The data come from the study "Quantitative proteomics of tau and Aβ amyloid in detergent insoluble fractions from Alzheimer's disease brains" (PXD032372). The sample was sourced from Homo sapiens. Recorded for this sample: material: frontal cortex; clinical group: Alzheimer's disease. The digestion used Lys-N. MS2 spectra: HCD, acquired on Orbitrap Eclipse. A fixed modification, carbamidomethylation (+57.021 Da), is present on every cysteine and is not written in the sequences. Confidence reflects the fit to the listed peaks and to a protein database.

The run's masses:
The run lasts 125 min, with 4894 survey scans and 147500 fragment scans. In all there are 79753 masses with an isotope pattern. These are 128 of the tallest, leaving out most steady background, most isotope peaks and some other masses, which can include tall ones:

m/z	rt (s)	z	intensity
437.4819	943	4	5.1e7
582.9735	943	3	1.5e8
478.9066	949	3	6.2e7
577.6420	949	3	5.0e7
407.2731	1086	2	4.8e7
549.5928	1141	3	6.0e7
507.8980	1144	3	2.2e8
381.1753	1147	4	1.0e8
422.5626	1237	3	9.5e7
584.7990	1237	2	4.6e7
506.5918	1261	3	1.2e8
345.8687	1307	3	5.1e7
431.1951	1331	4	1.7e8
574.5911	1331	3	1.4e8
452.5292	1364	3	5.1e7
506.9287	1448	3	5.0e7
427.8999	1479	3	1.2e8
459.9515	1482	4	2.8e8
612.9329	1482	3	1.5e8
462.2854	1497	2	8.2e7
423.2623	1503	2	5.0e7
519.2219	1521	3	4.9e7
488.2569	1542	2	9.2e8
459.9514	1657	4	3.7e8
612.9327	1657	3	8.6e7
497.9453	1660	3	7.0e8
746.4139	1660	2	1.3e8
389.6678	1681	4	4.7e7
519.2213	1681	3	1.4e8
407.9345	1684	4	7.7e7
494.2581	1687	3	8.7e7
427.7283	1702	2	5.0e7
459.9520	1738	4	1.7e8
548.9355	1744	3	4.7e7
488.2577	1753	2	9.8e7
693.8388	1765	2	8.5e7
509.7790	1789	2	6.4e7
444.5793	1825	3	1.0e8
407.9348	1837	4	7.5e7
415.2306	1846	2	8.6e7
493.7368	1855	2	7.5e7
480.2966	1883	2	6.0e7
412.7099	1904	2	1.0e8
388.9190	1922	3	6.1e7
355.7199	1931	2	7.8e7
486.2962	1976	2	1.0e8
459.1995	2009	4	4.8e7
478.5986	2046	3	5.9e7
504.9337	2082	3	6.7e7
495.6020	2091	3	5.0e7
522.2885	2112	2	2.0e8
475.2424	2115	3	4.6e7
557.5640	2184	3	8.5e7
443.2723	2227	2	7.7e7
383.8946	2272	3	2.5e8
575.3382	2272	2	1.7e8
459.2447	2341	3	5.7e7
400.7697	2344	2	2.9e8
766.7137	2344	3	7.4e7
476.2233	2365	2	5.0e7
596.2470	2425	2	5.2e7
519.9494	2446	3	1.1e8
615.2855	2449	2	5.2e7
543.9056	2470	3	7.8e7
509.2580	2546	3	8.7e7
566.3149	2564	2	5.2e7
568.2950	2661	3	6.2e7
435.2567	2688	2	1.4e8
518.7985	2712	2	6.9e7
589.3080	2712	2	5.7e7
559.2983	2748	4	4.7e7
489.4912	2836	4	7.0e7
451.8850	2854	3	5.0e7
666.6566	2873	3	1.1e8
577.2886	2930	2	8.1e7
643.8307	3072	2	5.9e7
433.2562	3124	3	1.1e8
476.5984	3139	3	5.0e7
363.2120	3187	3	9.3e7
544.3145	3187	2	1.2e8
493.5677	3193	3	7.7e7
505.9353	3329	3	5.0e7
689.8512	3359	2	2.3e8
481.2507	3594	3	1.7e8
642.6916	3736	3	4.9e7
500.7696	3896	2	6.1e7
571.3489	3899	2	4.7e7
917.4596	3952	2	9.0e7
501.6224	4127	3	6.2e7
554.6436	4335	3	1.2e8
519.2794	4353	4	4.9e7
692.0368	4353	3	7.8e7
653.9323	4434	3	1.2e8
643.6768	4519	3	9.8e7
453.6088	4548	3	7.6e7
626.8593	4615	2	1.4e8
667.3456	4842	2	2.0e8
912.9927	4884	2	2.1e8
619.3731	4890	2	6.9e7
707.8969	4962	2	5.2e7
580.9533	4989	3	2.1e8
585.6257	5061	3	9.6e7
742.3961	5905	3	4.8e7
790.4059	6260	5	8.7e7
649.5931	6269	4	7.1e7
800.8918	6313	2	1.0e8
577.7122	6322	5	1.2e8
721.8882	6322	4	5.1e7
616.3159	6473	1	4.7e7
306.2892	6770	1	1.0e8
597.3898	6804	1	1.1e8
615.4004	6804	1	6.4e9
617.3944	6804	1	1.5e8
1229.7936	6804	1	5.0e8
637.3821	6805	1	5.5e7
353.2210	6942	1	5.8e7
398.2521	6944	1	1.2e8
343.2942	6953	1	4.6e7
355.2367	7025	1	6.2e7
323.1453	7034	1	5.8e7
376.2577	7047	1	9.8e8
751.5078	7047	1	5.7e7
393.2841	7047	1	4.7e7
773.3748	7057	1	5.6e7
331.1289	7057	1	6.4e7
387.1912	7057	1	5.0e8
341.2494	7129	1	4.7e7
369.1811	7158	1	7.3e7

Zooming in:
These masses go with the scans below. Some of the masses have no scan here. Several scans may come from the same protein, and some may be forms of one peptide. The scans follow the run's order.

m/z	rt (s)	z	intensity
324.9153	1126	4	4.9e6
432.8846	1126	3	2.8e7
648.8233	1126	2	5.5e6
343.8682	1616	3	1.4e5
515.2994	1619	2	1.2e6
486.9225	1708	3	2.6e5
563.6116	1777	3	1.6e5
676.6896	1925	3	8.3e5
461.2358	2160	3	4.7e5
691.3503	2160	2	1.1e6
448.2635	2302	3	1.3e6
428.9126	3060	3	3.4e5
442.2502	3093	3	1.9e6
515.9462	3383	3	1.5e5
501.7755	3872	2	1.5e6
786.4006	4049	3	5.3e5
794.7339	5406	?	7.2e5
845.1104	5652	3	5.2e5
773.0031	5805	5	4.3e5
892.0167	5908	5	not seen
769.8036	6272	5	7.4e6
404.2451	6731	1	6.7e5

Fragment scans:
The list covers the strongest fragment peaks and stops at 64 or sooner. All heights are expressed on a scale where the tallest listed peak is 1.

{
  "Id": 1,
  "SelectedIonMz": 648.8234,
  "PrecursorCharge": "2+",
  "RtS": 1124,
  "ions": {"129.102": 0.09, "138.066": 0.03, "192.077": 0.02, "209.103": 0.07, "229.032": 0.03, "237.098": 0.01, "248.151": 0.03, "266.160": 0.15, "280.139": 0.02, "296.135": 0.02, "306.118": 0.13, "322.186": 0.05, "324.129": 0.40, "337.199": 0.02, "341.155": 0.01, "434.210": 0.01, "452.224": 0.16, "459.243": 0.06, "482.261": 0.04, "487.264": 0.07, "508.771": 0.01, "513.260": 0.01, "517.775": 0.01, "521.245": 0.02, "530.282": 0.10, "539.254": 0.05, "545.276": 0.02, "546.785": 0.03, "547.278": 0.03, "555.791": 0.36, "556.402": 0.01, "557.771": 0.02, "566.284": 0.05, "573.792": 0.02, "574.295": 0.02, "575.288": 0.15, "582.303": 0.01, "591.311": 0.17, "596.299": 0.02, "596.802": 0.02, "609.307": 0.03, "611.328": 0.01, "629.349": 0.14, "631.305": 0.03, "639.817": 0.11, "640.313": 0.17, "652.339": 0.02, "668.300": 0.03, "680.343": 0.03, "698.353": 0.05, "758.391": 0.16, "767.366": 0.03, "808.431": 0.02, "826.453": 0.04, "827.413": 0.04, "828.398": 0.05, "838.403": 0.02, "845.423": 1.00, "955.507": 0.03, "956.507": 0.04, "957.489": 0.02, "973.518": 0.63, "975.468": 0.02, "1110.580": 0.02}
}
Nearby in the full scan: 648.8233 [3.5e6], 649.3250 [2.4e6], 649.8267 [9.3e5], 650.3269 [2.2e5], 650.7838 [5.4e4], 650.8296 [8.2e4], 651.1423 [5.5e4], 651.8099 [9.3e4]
What each peak is:
* 322.186 = y2
* 459.243 = y3
* 530.282 = y4
* 629.349 = y5
* 758.391 = y6
* 845.423 = y7
* 973.518 = y8
* 487.264 = y8^2
* 1110.580 = y9
* 555.791 = y9^2
* 591.311 = y10^2
* 324.129 = b3
* 452.224 = b4
* 539.254 = b5
* 668.300 = b6
* 767.366 = b7
* 838.403 = b8
* 975.468 = b9
* 566.284 = b10^2
* 513.260 = y4-NH3
* 827.413 = y7-H2O
* 828.398 = y7-NH3
* 955.507 = y8-H2O
* 546.785 = y9-H2O^2
* 547.278 = y9-NH3^2
* 582.303 = y10-H2O^2
* 306.118 = b3-H2O
* 434.210 = b4-H2O
* 521.245 = b5-H2O
* 557.771 = b10-NH3^2
* 296.135 = a3
* 639.817 = parent-H2O^2
* 640.313 = parent-NH3^2
* 209.103 = internal-AH
* 266.160 = internal-HK
* 337.199 = internal-AHK
ID: DAHKSEVAHRF, 99%
Source protein: Albumin (ALB, P02768)

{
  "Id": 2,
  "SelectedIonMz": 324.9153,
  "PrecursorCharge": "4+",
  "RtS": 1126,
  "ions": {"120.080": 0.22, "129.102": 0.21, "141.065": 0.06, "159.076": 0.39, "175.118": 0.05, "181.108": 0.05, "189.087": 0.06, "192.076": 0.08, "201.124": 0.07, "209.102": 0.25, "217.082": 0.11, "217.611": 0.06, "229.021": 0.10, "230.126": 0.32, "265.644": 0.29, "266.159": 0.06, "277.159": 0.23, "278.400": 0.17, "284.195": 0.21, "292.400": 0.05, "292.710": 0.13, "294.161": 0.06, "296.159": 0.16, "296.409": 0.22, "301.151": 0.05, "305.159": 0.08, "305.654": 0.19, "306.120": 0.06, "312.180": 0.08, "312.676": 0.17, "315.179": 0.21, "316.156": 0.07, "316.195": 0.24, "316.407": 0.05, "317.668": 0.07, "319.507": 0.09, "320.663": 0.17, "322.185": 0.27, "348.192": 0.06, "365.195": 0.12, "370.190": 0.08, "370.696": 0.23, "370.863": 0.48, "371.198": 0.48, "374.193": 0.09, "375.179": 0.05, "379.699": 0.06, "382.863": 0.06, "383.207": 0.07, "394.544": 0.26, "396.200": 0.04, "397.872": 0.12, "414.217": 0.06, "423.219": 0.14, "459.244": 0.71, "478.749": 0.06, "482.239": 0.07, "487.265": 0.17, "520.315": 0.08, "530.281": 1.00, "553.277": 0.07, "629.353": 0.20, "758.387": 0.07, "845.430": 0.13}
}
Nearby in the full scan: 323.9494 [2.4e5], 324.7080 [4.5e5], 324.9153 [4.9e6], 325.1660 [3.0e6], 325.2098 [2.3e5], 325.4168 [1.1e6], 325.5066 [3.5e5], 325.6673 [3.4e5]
The same neutral mass as scan 1, in a different charge state and at about the same time. Recurring here: that scan's y2, y3, y4, y5, y6, y7 and y8^2.
What each peak is:
* 322.185 = y2
* 459.244 = y3
* 230.126 = y3^2
* 530.281 = y4
* 265.644 = y4^2
* 629.353 = y5
* 315.179 = y5^2
* 758.387 = y6
* 379.699 = y6^2
* 845.430 = y7
* 423.219 = y7^2
* 487.265 = y8^2
* 370.863 = y9^3
* 278.400 = y9^4
* 394.544 = y10^3
* 296.159 = y10^4
* 305.159 = y2-NH3
* 370.696 = y6-H2O^2
* 478.749 = y8-NH3^2
* 306.120 = b3-H2O
* 217.611 = b4-H2O^2
* 375.179 = b7-H2O^2
* 159.076 = a2
* 320.663 = parent-NH3^4
* 181.108 = internal-AH-CO
* 189.087 = internal-SE-CO
* 209.102 = internal-AH
* 217.082 = internal-SE
* 266.159 = internal-HK
* 120.080 = imm. F
* 296.409 = y10^4 13C
* 371.198 = y9^3 13C
ID: DAHKSEVAHRF, 99%
Source protein: Albumin (ALB, P02768)

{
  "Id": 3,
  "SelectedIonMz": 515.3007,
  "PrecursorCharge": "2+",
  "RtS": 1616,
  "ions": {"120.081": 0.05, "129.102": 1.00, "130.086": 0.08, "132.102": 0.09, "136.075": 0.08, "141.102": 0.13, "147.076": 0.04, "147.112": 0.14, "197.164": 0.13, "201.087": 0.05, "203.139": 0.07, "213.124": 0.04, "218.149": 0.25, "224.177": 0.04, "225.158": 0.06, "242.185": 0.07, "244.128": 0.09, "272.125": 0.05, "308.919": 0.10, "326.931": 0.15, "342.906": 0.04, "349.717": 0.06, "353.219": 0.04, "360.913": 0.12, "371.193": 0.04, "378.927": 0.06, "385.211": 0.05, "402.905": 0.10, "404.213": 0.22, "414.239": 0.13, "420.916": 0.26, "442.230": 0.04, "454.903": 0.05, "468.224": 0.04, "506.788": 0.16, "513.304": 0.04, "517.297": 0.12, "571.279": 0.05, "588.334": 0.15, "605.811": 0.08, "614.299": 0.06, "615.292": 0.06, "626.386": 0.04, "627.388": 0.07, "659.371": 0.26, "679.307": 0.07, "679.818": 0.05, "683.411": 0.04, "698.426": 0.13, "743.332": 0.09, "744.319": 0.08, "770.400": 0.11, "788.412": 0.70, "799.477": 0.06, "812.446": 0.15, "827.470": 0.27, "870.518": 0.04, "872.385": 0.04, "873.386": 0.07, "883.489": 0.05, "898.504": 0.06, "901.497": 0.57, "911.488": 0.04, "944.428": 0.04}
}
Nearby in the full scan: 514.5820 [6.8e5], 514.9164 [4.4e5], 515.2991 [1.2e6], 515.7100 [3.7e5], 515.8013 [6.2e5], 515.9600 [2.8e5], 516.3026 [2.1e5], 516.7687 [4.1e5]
What each peak is:
* 147.112 = y1
* 218.149 = y2
* 404.213 = y4
* 517.297 = y5
* 588.334 = y6
* 659.371 = y7
* 788.412 = y8
* 901.497 = y9
* 242.185 = b2
* 513.304 = b5
* 626.386 = b6
* 683.411 = b7
* 812.446 = b8
* 883.489 = b9
* 129.102 = y1-H2O
* 130.086 = y1-NH3
* 770.400 = y8-H2O
* 224.177 = b2-H2O
* 225.158 = b2-NH3
* 353.219 = b3-H2O
* 506.788 = parent-NH3^2
* 201.087 = internal-EA
* 272.125 = internal-EAA
* 371.193 = internal-ALGE
ID: KLEAALGEAK, 99%
Source protein: Prelamin-A/C (LMNA, P02545)

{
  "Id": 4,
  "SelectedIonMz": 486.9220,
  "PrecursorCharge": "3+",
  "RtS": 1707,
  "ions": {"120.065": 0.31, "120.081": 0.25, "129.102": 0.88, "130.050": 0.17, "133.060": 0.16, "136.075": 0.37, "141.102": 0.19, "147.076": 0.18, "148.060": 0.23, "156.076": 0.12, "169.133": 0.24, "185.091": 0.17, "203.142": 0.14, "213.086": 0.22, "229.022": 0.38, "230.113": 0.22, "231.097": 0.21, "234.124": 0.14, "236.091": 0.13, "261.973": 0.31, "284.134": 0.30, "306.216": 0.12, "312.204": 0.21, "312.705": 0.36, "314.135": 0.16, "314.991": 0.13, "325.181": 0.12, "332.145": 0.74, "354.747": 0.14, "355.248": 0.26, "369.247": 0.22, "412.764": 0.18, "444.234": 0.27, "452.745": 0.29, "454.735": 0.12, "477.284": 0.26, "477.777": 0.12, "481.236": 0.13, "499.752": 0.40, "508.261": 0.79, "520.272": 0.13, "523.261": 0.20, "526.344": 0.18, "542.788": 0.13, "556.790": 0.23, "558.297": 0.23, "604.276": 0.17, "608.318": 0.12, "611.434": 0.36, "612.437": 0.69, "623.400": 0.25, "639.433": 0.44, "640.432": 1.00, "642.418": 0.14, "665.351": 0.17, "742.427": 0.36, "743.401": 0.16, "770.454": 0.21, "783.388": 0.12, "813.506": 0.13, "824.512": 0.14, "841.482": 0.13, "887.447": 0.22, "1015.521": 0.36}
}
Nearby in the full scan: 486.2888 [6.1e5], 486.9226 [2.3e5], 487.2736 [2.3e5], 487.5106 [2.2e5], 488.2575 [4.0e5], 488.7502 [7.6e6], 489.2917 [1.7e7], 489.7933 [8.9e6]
What each peak is:
* 120.065 = y1
* 887.447 = b8
* 444.234 = b8^2
* 1015.521 = b9
* 508.261 = b9^2
* 556.790 = b10^2
* 230.113 = y2-H2O
* 231.097 = y2-NH3
* 499.752 = b9-NH3^2
ID: KSREDLSAQPVQT, 90%
Source protein: Tight junction protein 1 (TJP1, Q07157)

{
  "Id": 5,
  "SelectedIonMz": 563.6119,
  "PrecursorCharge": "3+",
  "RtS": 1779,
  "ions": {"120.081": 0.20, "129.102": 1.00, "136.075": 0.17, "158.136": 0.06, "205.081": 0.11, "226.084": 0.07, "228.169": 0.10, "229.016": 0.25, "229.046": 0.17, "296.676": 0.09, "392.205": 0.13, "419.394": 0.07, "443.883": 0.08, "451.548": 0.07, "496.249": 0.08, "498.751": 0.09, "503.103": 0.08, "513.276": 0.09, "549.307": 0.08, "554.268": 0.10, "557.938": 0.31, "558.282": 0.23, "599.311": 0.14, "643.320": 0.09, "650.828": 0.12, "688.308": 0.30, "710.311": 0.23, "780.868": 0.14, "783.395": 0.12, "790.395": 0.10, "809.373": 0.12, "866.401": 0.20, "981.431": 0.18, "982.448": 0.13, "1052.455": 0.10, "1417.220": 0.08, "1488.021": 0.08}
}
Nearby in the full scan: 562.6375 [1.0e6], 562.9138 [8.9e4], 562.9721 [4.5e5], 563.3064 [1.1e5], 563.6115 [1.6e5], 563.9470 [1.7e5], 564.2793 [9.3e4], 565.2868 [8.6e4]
What each peak is:
* 205.081 = y2
* 710.311 = y6
* 809.373 = y7
* 866.401 = y8
* 981.431 = y9
* 1052.455 = y10
* 688.308 = y13^2
* 780.868 = y15^2
* 557.938 = parent-NH3^3
* 120.081 = imm. F
ID: KGKPPEADGVDRSFGE, 99%
Source protein: Tight junction protein 1 (TJP1, Q07157)

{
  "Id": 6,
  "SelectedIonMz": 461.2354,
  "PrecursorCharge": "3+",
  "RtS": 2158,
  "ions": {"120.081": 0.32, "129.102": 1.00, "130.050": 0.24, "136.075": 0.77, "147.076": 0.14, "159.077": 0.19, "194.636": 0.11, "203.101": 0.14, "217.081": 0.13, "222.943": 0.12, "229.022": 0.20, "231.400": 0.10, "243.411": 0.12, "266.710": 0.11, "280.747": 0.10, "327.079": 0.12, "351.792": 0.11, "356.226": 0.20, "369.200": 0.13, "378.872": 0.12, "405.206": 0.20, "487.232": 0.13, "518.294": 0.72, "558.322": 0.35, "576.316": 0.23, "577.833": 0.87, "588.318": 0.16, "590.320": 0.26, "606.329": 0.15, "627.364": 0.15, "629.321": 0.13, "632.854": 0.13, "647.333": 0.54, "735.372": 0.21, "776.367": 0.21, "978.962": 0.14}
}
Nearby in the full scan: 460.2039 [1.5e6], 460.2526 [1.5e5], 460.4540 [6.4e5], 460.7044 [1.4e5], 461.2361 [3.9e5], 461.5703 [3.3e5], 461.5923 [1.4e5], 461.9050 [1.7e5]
What each peak is:
* 405.206 = y3
* 518.294 = y4
* 647.333 = y5
* 776.367 = y6
* 356.226 = b3
* 606.329 = b5
* 735.372 = b6
* 629.321 = y5-H2O
* 588.318 = b5-H2O
* 136.075 = imm. Y
ID: KNIYSEELRET, 99%
Source protein: Prelamin-A/C (LMNA, P02545)

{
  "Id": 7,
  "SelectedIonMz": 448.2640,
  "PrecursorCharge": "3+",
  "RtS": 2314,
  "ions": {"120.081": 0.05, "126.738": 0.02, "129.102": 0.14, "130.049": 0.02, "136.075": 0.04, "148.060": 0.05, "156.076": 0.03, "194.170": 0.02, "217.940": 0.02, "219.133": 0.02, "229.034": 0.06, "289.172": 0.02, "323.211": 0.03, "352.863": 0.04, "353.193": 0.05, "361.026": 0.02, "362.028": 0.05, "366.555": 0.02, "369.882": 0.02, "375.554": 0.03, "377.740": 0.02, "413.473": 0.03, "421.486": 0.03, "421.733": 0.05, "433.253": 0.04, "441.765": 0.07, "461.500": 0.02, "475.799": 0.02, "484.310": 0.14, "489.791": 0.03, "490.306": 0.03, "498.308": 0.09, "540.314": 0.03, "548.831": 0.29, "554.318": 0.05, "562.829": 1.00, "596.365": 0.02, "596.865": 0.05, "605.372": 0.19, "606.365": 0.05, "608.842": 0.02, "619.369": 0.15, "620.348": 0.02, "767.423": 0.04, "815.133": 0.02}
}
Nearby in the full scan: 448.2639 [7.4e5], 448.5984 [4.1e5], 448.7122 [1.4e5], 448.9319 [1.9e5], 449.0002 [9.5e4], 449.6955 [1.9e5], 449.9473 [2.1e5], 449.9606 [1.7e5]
What each peak is:
* 219.133 = y2
* 377.740 = b6^2
* 441.765 = b7^2
* 498.308 = b8^2
* 562.829 = b9^2
* 619.369 = b10^2
* 433.253 = b7-NH3^2
* 489.791 = b8-NH3^2
* 554.318 = b9-NH3^2
ID: KERARLQLELS, 99%
Source protein: Prelamin-A/C (LMNA, P02545)

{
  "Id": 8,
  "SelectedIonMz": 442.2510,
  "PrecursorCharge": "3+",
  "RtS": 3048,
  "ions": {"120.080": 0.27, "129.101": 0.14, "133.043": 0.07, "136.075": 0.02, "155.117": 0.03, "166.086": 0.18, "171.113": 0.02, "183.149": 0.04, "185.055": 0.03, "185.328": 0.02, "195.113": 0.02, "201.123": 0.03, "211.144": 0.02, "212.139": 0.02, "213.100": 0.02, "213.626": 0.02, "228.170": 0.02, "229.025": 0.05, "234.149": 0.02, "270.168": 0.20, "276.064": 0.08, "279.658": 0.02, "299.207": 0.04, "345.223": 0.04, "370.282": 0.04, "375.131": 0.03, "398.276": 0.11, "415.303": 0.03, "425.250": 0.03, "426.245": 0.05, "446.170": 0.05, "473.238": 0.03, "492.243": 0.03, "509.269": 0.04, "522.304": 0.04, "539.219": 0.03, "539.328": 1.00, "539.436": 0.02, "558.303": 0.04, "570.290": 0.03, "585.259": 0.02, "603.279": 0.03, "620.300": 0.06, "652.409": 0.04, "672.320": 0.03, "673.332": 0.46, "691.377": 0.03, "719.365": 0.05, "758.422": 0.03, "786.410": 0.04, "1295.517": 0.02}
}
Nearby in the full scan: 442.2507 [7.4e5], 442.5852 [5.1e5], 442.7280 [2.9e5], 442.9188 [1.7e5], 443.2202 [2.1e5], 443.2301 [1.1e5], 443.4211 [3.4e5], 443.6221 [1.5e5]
What each peak is:
* 345.223 = y3
* 539.328 = y5
* 270.168 = y5^2
* 652.409 = y6
* 228.170 = b2
* 299.207 = b3
* 398.276 = b4
* 558.303 = b5
* 279.658 = b5^2
* 673.332 = b6
* 786.410 = b7
* 171.113 = y2-H2O
* 425.250 = y4-NH3
* 522.304 = y5-NH3
* 211.144 = b2-NH3
* 370.282 = a4
* 758.422 = a7
* 195.113 = internal-PP
* 276.064 = internal-CD
* 375.131 = internal-VCD
* 446.170 = internal-AVCD
* 133.043 = imm. C(cam)
ID: KVAVCDIPPRGL, 99%
Source protein: Tubulin beta-3 chain (TUBB3, Q13509) (or a close relative)

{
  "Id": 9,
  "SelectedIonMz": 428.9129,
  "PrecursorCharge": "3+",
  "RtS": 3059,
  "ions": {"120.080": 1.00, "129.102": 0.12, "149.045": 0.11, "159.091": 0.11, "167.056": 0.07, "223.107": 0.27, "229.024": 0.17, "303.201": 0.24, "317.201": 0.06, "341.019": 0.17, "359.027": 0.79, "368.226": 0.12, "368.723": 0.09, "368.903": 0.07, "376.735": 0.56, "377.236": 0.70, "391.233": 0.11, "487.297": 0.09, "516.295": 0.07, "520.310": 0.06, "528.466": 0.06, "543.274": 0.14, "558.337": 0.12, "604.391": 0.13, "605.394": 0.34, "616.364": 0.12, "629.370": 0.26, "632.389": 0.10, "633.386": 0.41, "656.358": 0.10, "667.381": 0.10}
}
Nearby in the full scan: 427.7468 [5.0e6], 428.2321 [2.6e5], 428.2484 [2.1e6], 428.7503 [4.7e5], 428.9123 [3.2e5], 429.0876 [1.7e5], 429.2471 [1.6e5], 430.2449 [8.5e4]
What each peak is:
* 487.297 = y4
* 558.337 = y5
* 629.370 = y6
* 543.274 = b5
* 656.358 = b6
ID: KEGDLIAAQARL, 90%
Source protein: Prelamin-A/C (LMNA, P02545)

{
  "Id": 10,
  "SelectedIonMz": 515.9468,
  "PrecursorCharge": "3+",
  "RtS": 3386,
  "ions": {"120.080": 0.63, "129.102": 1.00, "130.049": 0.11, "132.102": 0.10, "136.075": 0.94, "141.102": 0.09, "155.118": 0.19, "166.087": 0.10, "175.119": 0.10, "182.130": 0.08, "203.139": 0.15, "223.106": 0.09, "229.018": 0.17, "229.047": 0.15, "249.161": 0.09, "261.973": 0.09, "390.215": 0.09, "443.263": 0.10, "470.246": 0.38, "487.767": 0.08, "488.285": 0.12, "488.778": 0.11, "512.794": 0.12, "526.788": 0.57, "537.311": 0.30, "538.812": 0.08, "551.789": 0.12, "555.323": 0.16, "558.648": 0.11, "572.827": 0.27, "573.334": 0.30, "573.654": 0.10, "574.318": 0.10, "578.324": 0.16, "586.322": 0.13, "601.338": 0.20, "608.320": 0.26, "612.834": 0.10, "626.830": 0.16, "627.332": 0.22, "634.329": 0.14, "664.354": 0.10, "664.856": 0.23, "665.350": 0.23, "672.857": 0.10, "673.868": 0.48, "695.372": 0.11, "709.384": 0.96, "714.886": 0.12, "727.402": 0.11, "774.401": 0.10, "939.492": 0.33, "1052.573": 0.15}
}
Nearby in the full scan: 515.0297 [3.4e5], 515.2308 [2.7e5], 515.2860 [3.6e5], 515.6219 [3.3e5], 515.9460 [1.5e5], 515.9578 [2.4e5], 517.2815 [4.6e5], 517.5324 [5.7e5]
What each peak is:
* 203.139 = y2
* 727.402 = b6
* 939.492 = b8
* 470.246 = b8^2
* 1052.573 = b9
* 526.788 = b9^2
* 608.320 = b10^2
* 136.075 = imm. Y
ID: KLAREEPDIYQIA, 99%
Source protein: Tight junction protein 1 (TJP1, Q07157)

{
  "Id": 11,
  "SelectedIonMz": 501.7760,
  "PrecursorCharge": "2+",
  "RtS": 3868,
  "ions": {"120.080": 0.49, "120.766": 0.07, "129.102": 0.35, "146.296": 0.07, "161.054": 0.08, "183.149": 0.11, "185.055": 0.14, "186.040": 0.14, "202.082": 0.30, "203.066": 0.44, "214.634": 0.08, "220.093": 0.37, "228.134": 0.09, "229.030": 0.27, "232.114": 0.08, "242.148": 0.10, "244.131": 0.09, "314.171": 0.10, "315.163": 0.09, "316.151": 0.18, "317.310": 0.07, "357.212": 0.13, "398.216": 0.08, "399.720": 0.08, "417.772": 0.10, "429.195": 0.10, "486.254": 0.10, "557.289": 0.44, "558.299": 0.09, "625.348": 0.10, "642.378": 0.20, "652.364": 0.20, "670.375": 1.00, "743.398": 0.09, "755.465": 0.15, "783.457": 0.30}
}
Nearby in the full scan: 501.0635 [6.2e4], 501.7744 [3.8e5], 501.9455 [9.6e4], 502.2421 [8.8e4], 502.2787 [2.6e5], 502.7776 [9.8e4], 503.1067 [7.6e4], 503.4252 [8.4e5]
What each peak is:
* 220.093 = y2
* 244.131 = b2
* 357.212 = b3
* 486.254 = b4
* 557.289 = b5
* 670.375 = b6
* 783.457 = b7
* 202.082 = y2-H2O
* 203.066 = y2-NH3
* 315.163 = y3-H2O
* 316.151 = y3-NH3
* 652.364 = b6-H2O
* 642.378 = a6
* 755.465 = a7
* 228.134 = internal-LN
* 314.171 = internal-LEA
* 429.195 = internal-DLEA
ID: KDLEALLNS, 99%
Source protein: Prelamin-A/C (LMNA, P02545)

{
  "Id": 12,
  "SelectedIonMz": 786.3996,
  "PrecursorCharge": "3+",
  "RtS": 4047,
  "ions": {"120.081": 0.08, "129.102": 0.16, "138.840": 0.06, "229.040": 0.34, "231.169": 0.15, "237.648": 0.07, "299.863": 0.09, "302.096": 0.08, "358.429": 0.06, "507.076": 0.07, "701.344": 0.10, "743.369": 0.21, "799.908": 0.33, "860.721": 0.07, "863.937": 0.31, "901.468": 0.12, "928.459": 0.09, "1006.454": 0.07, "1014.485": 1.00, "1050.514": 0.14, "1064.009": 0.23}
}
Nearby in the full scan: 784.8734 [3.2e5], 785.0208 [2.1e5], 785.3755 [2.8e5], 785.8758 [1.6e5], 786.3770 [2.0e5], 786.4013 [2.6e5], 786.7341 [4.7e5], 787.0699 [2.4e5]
What each peak is:
* 231.169 = y2
* 1050.514 = y20^2
* 701.344 = b6
* 901.468 = b8
* 743.369 = b14^2
* 799.908 = b15^2
* 863.937 = b16^2
* 928.459 = b17^2
* 1014.485 = b19^2
* 1064.009 = b20^2
* 302.096 = internal-EGD
ID: KEISQDSLAARDGNIQEGDVVL, 90%
Source protein: Tight junction protein 1 (TJP1, Q07157)

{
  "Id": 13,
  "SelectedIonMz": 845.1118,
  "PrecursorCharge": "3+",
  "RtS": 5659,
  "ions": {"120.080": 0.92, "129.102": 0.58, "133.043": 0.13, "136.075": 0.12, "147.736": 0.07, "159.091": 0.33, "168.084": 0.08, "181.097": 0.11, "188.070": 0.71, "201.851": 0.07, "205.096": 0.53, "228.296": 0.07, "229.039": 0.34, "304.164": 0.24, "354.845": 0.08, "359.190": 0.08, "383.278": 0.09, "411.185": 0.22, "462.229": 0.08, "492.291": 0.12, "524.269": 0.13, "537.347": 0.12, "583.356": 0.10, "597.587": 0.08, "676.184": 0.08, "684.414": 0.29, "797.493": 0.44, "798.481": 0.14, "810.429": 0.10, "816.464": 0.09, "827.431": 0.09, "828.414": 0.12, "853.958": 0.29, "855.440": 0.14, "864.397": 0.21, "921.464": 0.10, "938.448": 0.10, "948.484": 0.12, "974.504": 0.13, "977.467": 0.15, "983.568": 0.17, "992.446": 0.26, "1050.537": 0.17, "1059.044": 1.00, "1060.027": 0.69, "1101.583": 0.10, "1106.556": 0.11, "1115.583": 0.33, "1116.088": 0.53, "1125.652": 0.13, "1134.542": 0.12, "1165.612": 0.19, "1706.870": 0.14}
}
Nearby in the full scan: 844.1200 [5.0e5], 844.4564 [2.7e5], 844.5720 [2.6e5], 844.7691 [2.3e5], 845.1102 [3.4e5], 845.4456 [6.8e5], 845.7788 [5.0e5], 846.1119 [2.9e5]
What each peak is:
* 205.096 = y1
* 304.164 = y2
* 827.431 = y7
* 583.356 = b6
* 684.414 = b7
* 797.493 = b8
* 983.568 = b9
* 492.291 = b9^2
* 1125.652 = b11
* 810.429 = b17^2
* 1706.870 = b18
* 853.958 = b18^2
* 1059.044 = b22^2
* 1115.583 = b23^2
* 1134.542 = y10-H2O
* 120.080 = b3-H2O^2
* 1050.537 = b22-NH3^2
* 411.185 = internal-PPTD
* 524.269 = internal-PPTDL
* 159.091 = imm. W
* 1116.088 = b23^2 13C
ID: KAGQVVTIWAAGAGATHSPPTDLVW, 90%
Source protein: Prelamin-A/C (LMNA, P02545)

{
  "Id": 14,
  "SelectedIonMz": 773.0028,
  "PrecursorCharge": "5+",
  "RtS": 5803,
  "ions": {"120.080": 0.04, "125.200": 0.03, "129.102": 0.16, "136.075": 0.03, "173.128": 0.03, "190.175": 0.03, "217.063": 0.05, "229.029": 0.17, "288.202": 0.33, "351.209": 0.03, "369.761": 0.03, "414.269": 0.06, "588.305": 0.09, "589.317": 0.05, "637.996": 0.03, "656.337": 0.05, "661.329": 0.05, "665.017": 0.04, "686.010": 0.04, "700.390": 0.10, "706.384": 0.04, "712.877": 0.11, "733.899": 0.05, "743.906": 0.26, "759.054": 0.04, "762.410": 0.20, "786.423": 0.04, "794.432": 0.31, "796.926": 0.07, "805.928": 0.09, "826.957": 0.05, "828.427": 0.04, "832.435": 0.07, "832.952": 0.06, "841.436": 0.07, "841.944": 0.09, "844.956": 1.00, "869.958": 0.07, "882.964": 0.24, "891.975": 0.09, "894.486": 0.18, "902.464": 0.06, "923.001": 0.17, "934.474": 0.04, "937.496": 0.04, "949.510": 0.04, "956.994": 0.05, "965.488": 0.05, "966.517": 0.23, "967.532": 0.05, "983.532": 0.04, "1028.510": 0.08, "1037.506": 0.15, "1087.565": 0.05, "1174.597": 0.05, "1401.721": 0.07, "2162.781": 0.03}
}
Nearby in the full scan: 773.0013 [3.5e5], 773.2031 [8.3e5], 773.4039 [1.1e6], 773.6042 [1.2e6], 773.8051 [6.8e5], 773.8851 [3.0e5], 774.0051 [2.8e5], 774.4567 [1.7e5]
What each peak is:
* 288.202 = y2
* 588.305 = y5
* 983.532 = y9
* 700.390 = y12^2
* 743.906 = y13^2
* 794.432 = y14^2
* 844.956 = y15^2
* 894.486 = y16^2
* 923.001 = y17^2
* 966.517 = y18^2
* 934.474 = y26^3
* 414.269 = b4
* 1174.597 = b11
* 656.337 = b12^2
* 712.877 = b13^2
* 762.410 = b14^2
* 805.928 = b15^2
* 841.436 = b16^2
* 891.975 = b17^2
* 965.488 = b18^2
* 1037.506 = b20^2
* 796.926 = b15-H2O^2
* 832.435 = b16-H2O^2
* 882.964 = b17-H2O^2
* 1028.510 = b20-H2O^2
* 120.080 = imm. F
* 136.075 = imm. Y
* 841.944 = b16^2 13C
ID: KLATPTYGDLNHLVSATM(+15.99)SGVTTSLRFPGQLNADLR, 99%
Source protein: Tubulin beta-3 chain (TUBB3, Q13509)

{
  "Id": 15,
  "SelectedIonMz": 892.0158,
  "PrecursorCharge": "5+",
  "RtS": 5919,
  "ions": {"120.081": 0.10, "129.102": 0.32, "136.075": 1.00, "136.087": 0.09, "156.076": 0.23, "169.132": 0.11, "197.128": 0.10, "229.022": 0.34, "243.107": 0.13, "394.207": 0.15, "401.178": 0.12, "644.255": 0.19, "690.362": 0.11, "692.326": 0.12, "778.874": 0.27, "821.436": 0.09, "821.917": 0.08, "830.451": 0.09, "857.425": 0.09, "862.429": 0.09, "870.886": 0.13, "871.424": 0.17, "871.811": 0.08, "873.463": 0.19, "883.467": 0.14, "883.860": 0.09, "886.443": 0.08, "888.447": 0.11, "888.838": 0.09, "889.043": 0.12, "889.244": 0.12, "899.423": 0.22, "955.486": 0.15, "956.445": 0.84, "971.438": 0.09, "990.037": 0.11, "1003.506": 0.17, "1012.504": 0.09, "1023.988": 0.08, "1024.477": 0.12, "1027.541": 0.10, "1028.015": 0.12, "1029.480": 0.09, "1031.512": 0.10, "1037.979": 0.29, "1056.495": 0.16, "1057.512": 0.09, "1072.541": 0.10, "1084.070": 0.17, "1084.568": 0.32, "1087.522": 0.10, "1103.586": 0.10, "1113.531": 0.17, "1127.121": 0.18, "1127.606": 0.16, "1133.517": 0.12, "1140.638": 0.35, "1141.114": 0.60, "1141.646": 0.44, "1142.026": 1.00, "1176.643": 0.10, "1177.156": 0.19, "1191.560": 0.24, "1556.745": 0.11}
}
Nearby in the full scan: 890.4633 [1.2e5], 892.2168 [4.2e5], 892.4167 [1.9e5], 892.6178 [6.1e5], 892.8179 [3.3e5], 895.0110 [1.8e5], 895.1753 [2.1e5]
What each peak is:
* 156.076 = y1
* 243.107 = y2
* 401.178 = y4
* 644.255 = y6
* 1012.504 = y17^2
* 1113.531 = y19^2
* 1142.026 = y20^2
* 1191.560 = y21^2
* 690.362 = b5
* 1556.745 = b13
* 778.874 = b13^2
* 899.423 = b16^2
* 956.445 = b17^2
* 1037.979 = b18^2
* 692.326 = b18^3
* 1087.522 = b19^2
* 1133.517 = y20-NH3^2
* 873.463 = b7-NH3
* 1029.480 = b18-NH3^2
* 120.081 = imm. F
* 136.075 = imm. Y
ID: KFWEVISDEHGIDPSGNYVGDSDLQLERISVYYNEASSH, 90%
Source protein: Tubulin beta-3 chain (TUBB3, Q13509)

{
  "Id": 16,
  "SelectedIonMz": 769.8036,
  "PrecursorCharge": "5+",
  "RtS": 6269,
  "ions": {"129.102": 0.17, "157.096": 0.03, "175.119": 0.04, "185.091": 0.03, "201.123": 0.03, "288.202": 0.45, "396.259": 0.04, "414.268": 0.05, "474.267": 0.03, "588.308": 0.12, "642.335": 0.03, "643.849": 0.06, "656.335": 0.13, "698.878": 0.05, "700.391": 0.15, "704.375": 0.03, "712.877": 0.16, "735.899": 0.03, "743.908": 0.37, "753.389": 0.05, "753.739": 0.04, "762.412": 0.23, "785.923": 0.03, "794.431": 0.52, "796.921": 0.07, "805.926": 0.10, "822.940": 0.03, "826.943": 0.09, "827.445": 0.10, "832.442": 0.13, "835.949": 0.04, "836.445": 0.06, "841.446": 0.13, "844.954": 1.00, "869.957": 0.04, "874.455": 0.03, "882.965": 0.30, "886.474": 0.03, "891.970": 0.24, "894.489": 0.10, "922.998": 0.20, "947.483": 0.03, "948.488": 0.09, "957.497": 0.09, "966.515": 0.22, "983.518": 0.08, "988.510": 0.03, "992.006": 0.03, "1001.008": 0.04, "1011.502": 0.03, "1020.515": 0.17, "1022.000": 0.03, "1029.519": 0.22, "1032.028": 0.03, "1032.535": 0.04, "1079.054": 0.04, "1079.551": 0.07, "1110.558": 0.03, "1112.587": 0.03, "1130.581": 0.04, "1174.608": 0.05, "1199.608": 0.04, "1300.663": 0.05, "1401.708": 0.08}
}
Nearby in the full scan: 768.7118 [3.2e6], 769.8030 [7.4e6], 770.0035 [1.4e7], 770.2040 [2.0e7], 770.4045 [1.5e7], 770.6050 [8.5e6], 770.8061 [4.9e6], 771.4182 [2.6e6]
Against scan 14, this peptide measures about 16.00 Da lighter. The peaks in common include that scan's y9, y12^2, y13^2, y14^2, y15^2, y16^2, y17^2 and y18^2. Shifted by that mass, divided by the ion's charge: scan 14's b18^2 to 957.497, b20^2 to 1029.519.
What each peak is:
* 175.119 = y1
* 288.202 = y2
* 474.267 = y4
* 588.308 = y5
* 886.474 = y8
* 983.518 = y9
* 1130.581 = y10
* 643.849 = y11^2
* 700.391 = y12^2
* 743.908 = y13^2
* 794.431 = y14^2
* 844.954 = y15^2
* 894.489 = y16^2
* 922.998 = y17^2
* 966.515 = y18^2
* 1032.028 = y19^2
* 414.268 = b4
* 947.483 = b9
* 1174.608 = b11
* 656.335 = b12^2
* 712.877 = b13^2
* 762.412 = b14^2
* 805.926 = b15^2
* 841.446 = b16^2
* 891.970 = b17^2
* 957.497 = b18^2
* 1001.008 = b19^2
* 1029.519 = b20^2
* 1079.054 = b21^2
* 753.389 = b22^3
* 1112.587 = y10-H2O
* 785.923 = y14-NH3^2
* 835.949 = y15-H2O^2
* 836.445 = y15-NH3^2
* 396.259 = b4-H2O
* 796.921 = b15-H2O^2
* 882.965 = b17-H2O^2
* 948.488 = b18-H2O^2
* 992.006 = b19-H2O^2
* 1020.515 = b20-H2O^2
* 129.102 = internal-GV-CO
* 157.096 = internal-GV
* 201.123 = internal-VT
* 1032.535 = y19^2 13C
* 1079.551 = b21^2 13C
ID: KLATPTYGDLNHLVSATMSGVTTSLRFPGQLNADLR, 99%
Source protein: Tubulin beta-3 chain (TUBB3, Q13509)

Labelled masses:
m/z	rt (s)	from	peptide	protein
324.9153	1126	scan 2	DAHKSEVAHRF	ALB
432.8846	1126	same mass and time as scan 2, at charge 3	DAHKSEVAHRF	ALB
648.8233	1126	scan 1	DAHKSEVAHRF	ALB
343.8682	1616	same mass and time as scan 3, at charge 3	KLEAALGEAK	LMNA
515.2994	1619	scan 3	KLEAALGEAK	LMNA
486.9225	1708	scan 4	KSREDLSAQPVQT	TJP1
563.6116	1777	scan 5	KGKPPEADGVDRSFGE	TJP1
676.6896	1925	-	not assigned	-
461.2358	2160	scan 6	KNIYSEELRET	LMNA
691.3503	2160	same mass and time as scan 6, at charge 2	KNIYSEELRET	LMNA
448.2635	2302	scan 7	KERARLQLELS	LMNA
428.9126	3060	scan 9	KEGDLIAAQARL	LMNA
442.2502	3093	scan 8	KVAVCDIPPRGL	TUBB3 (or a close relative)
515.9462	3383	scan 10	KLAREEPDIYQIA	TJP1
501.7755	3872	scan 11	KDLEALLNS	LMNA
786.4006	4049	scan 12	KEISQDSLAARDGNIQEGDVVL	TJP1
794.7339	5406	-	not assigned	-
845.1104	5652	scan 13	KAGQVVTIWAAGAGATHSPPTDLVW	LMNA
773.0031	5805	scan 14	KLATPTYGDLNHLVSATM(+15.99)SGVTTSLRFPGQLNADLR	TUBB3
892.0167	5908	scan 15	KFWEVISDEHGIDPSGNYVGDSDLQLERISVYYNEASSH	TUBB3
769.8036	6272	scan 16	KLATPTYGDLNHLVSATMSGVTTSLRFPGQLNADLR	TUBB3
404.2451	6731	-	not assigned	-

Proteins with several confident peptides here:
- Scans 3, 6, 7, 9, 11 and 13: 6 peptides of Prelamin-A/C (LMNA, P02545). These scans cover residues 97-107, 123-143, 171-180, 208-218 and 490-514 of its 664 residues.
- Scans 4, 5, 10 and 12: 4 peptides of Tight junction protein 1 (TJP1, Q07157). These scans cover residues 209-230, 616-628, 660-672 and 1401-1416 of its 1748 residues.
- Scans 8, 14, 15 and 16: 3 peptides of Tubulin beta-3 chain (TUBB3, Q13509). These scans cover residues 19-57, 216-251 and 350-361 of its 450 residues. 1 of the peptides could also come from a close relative.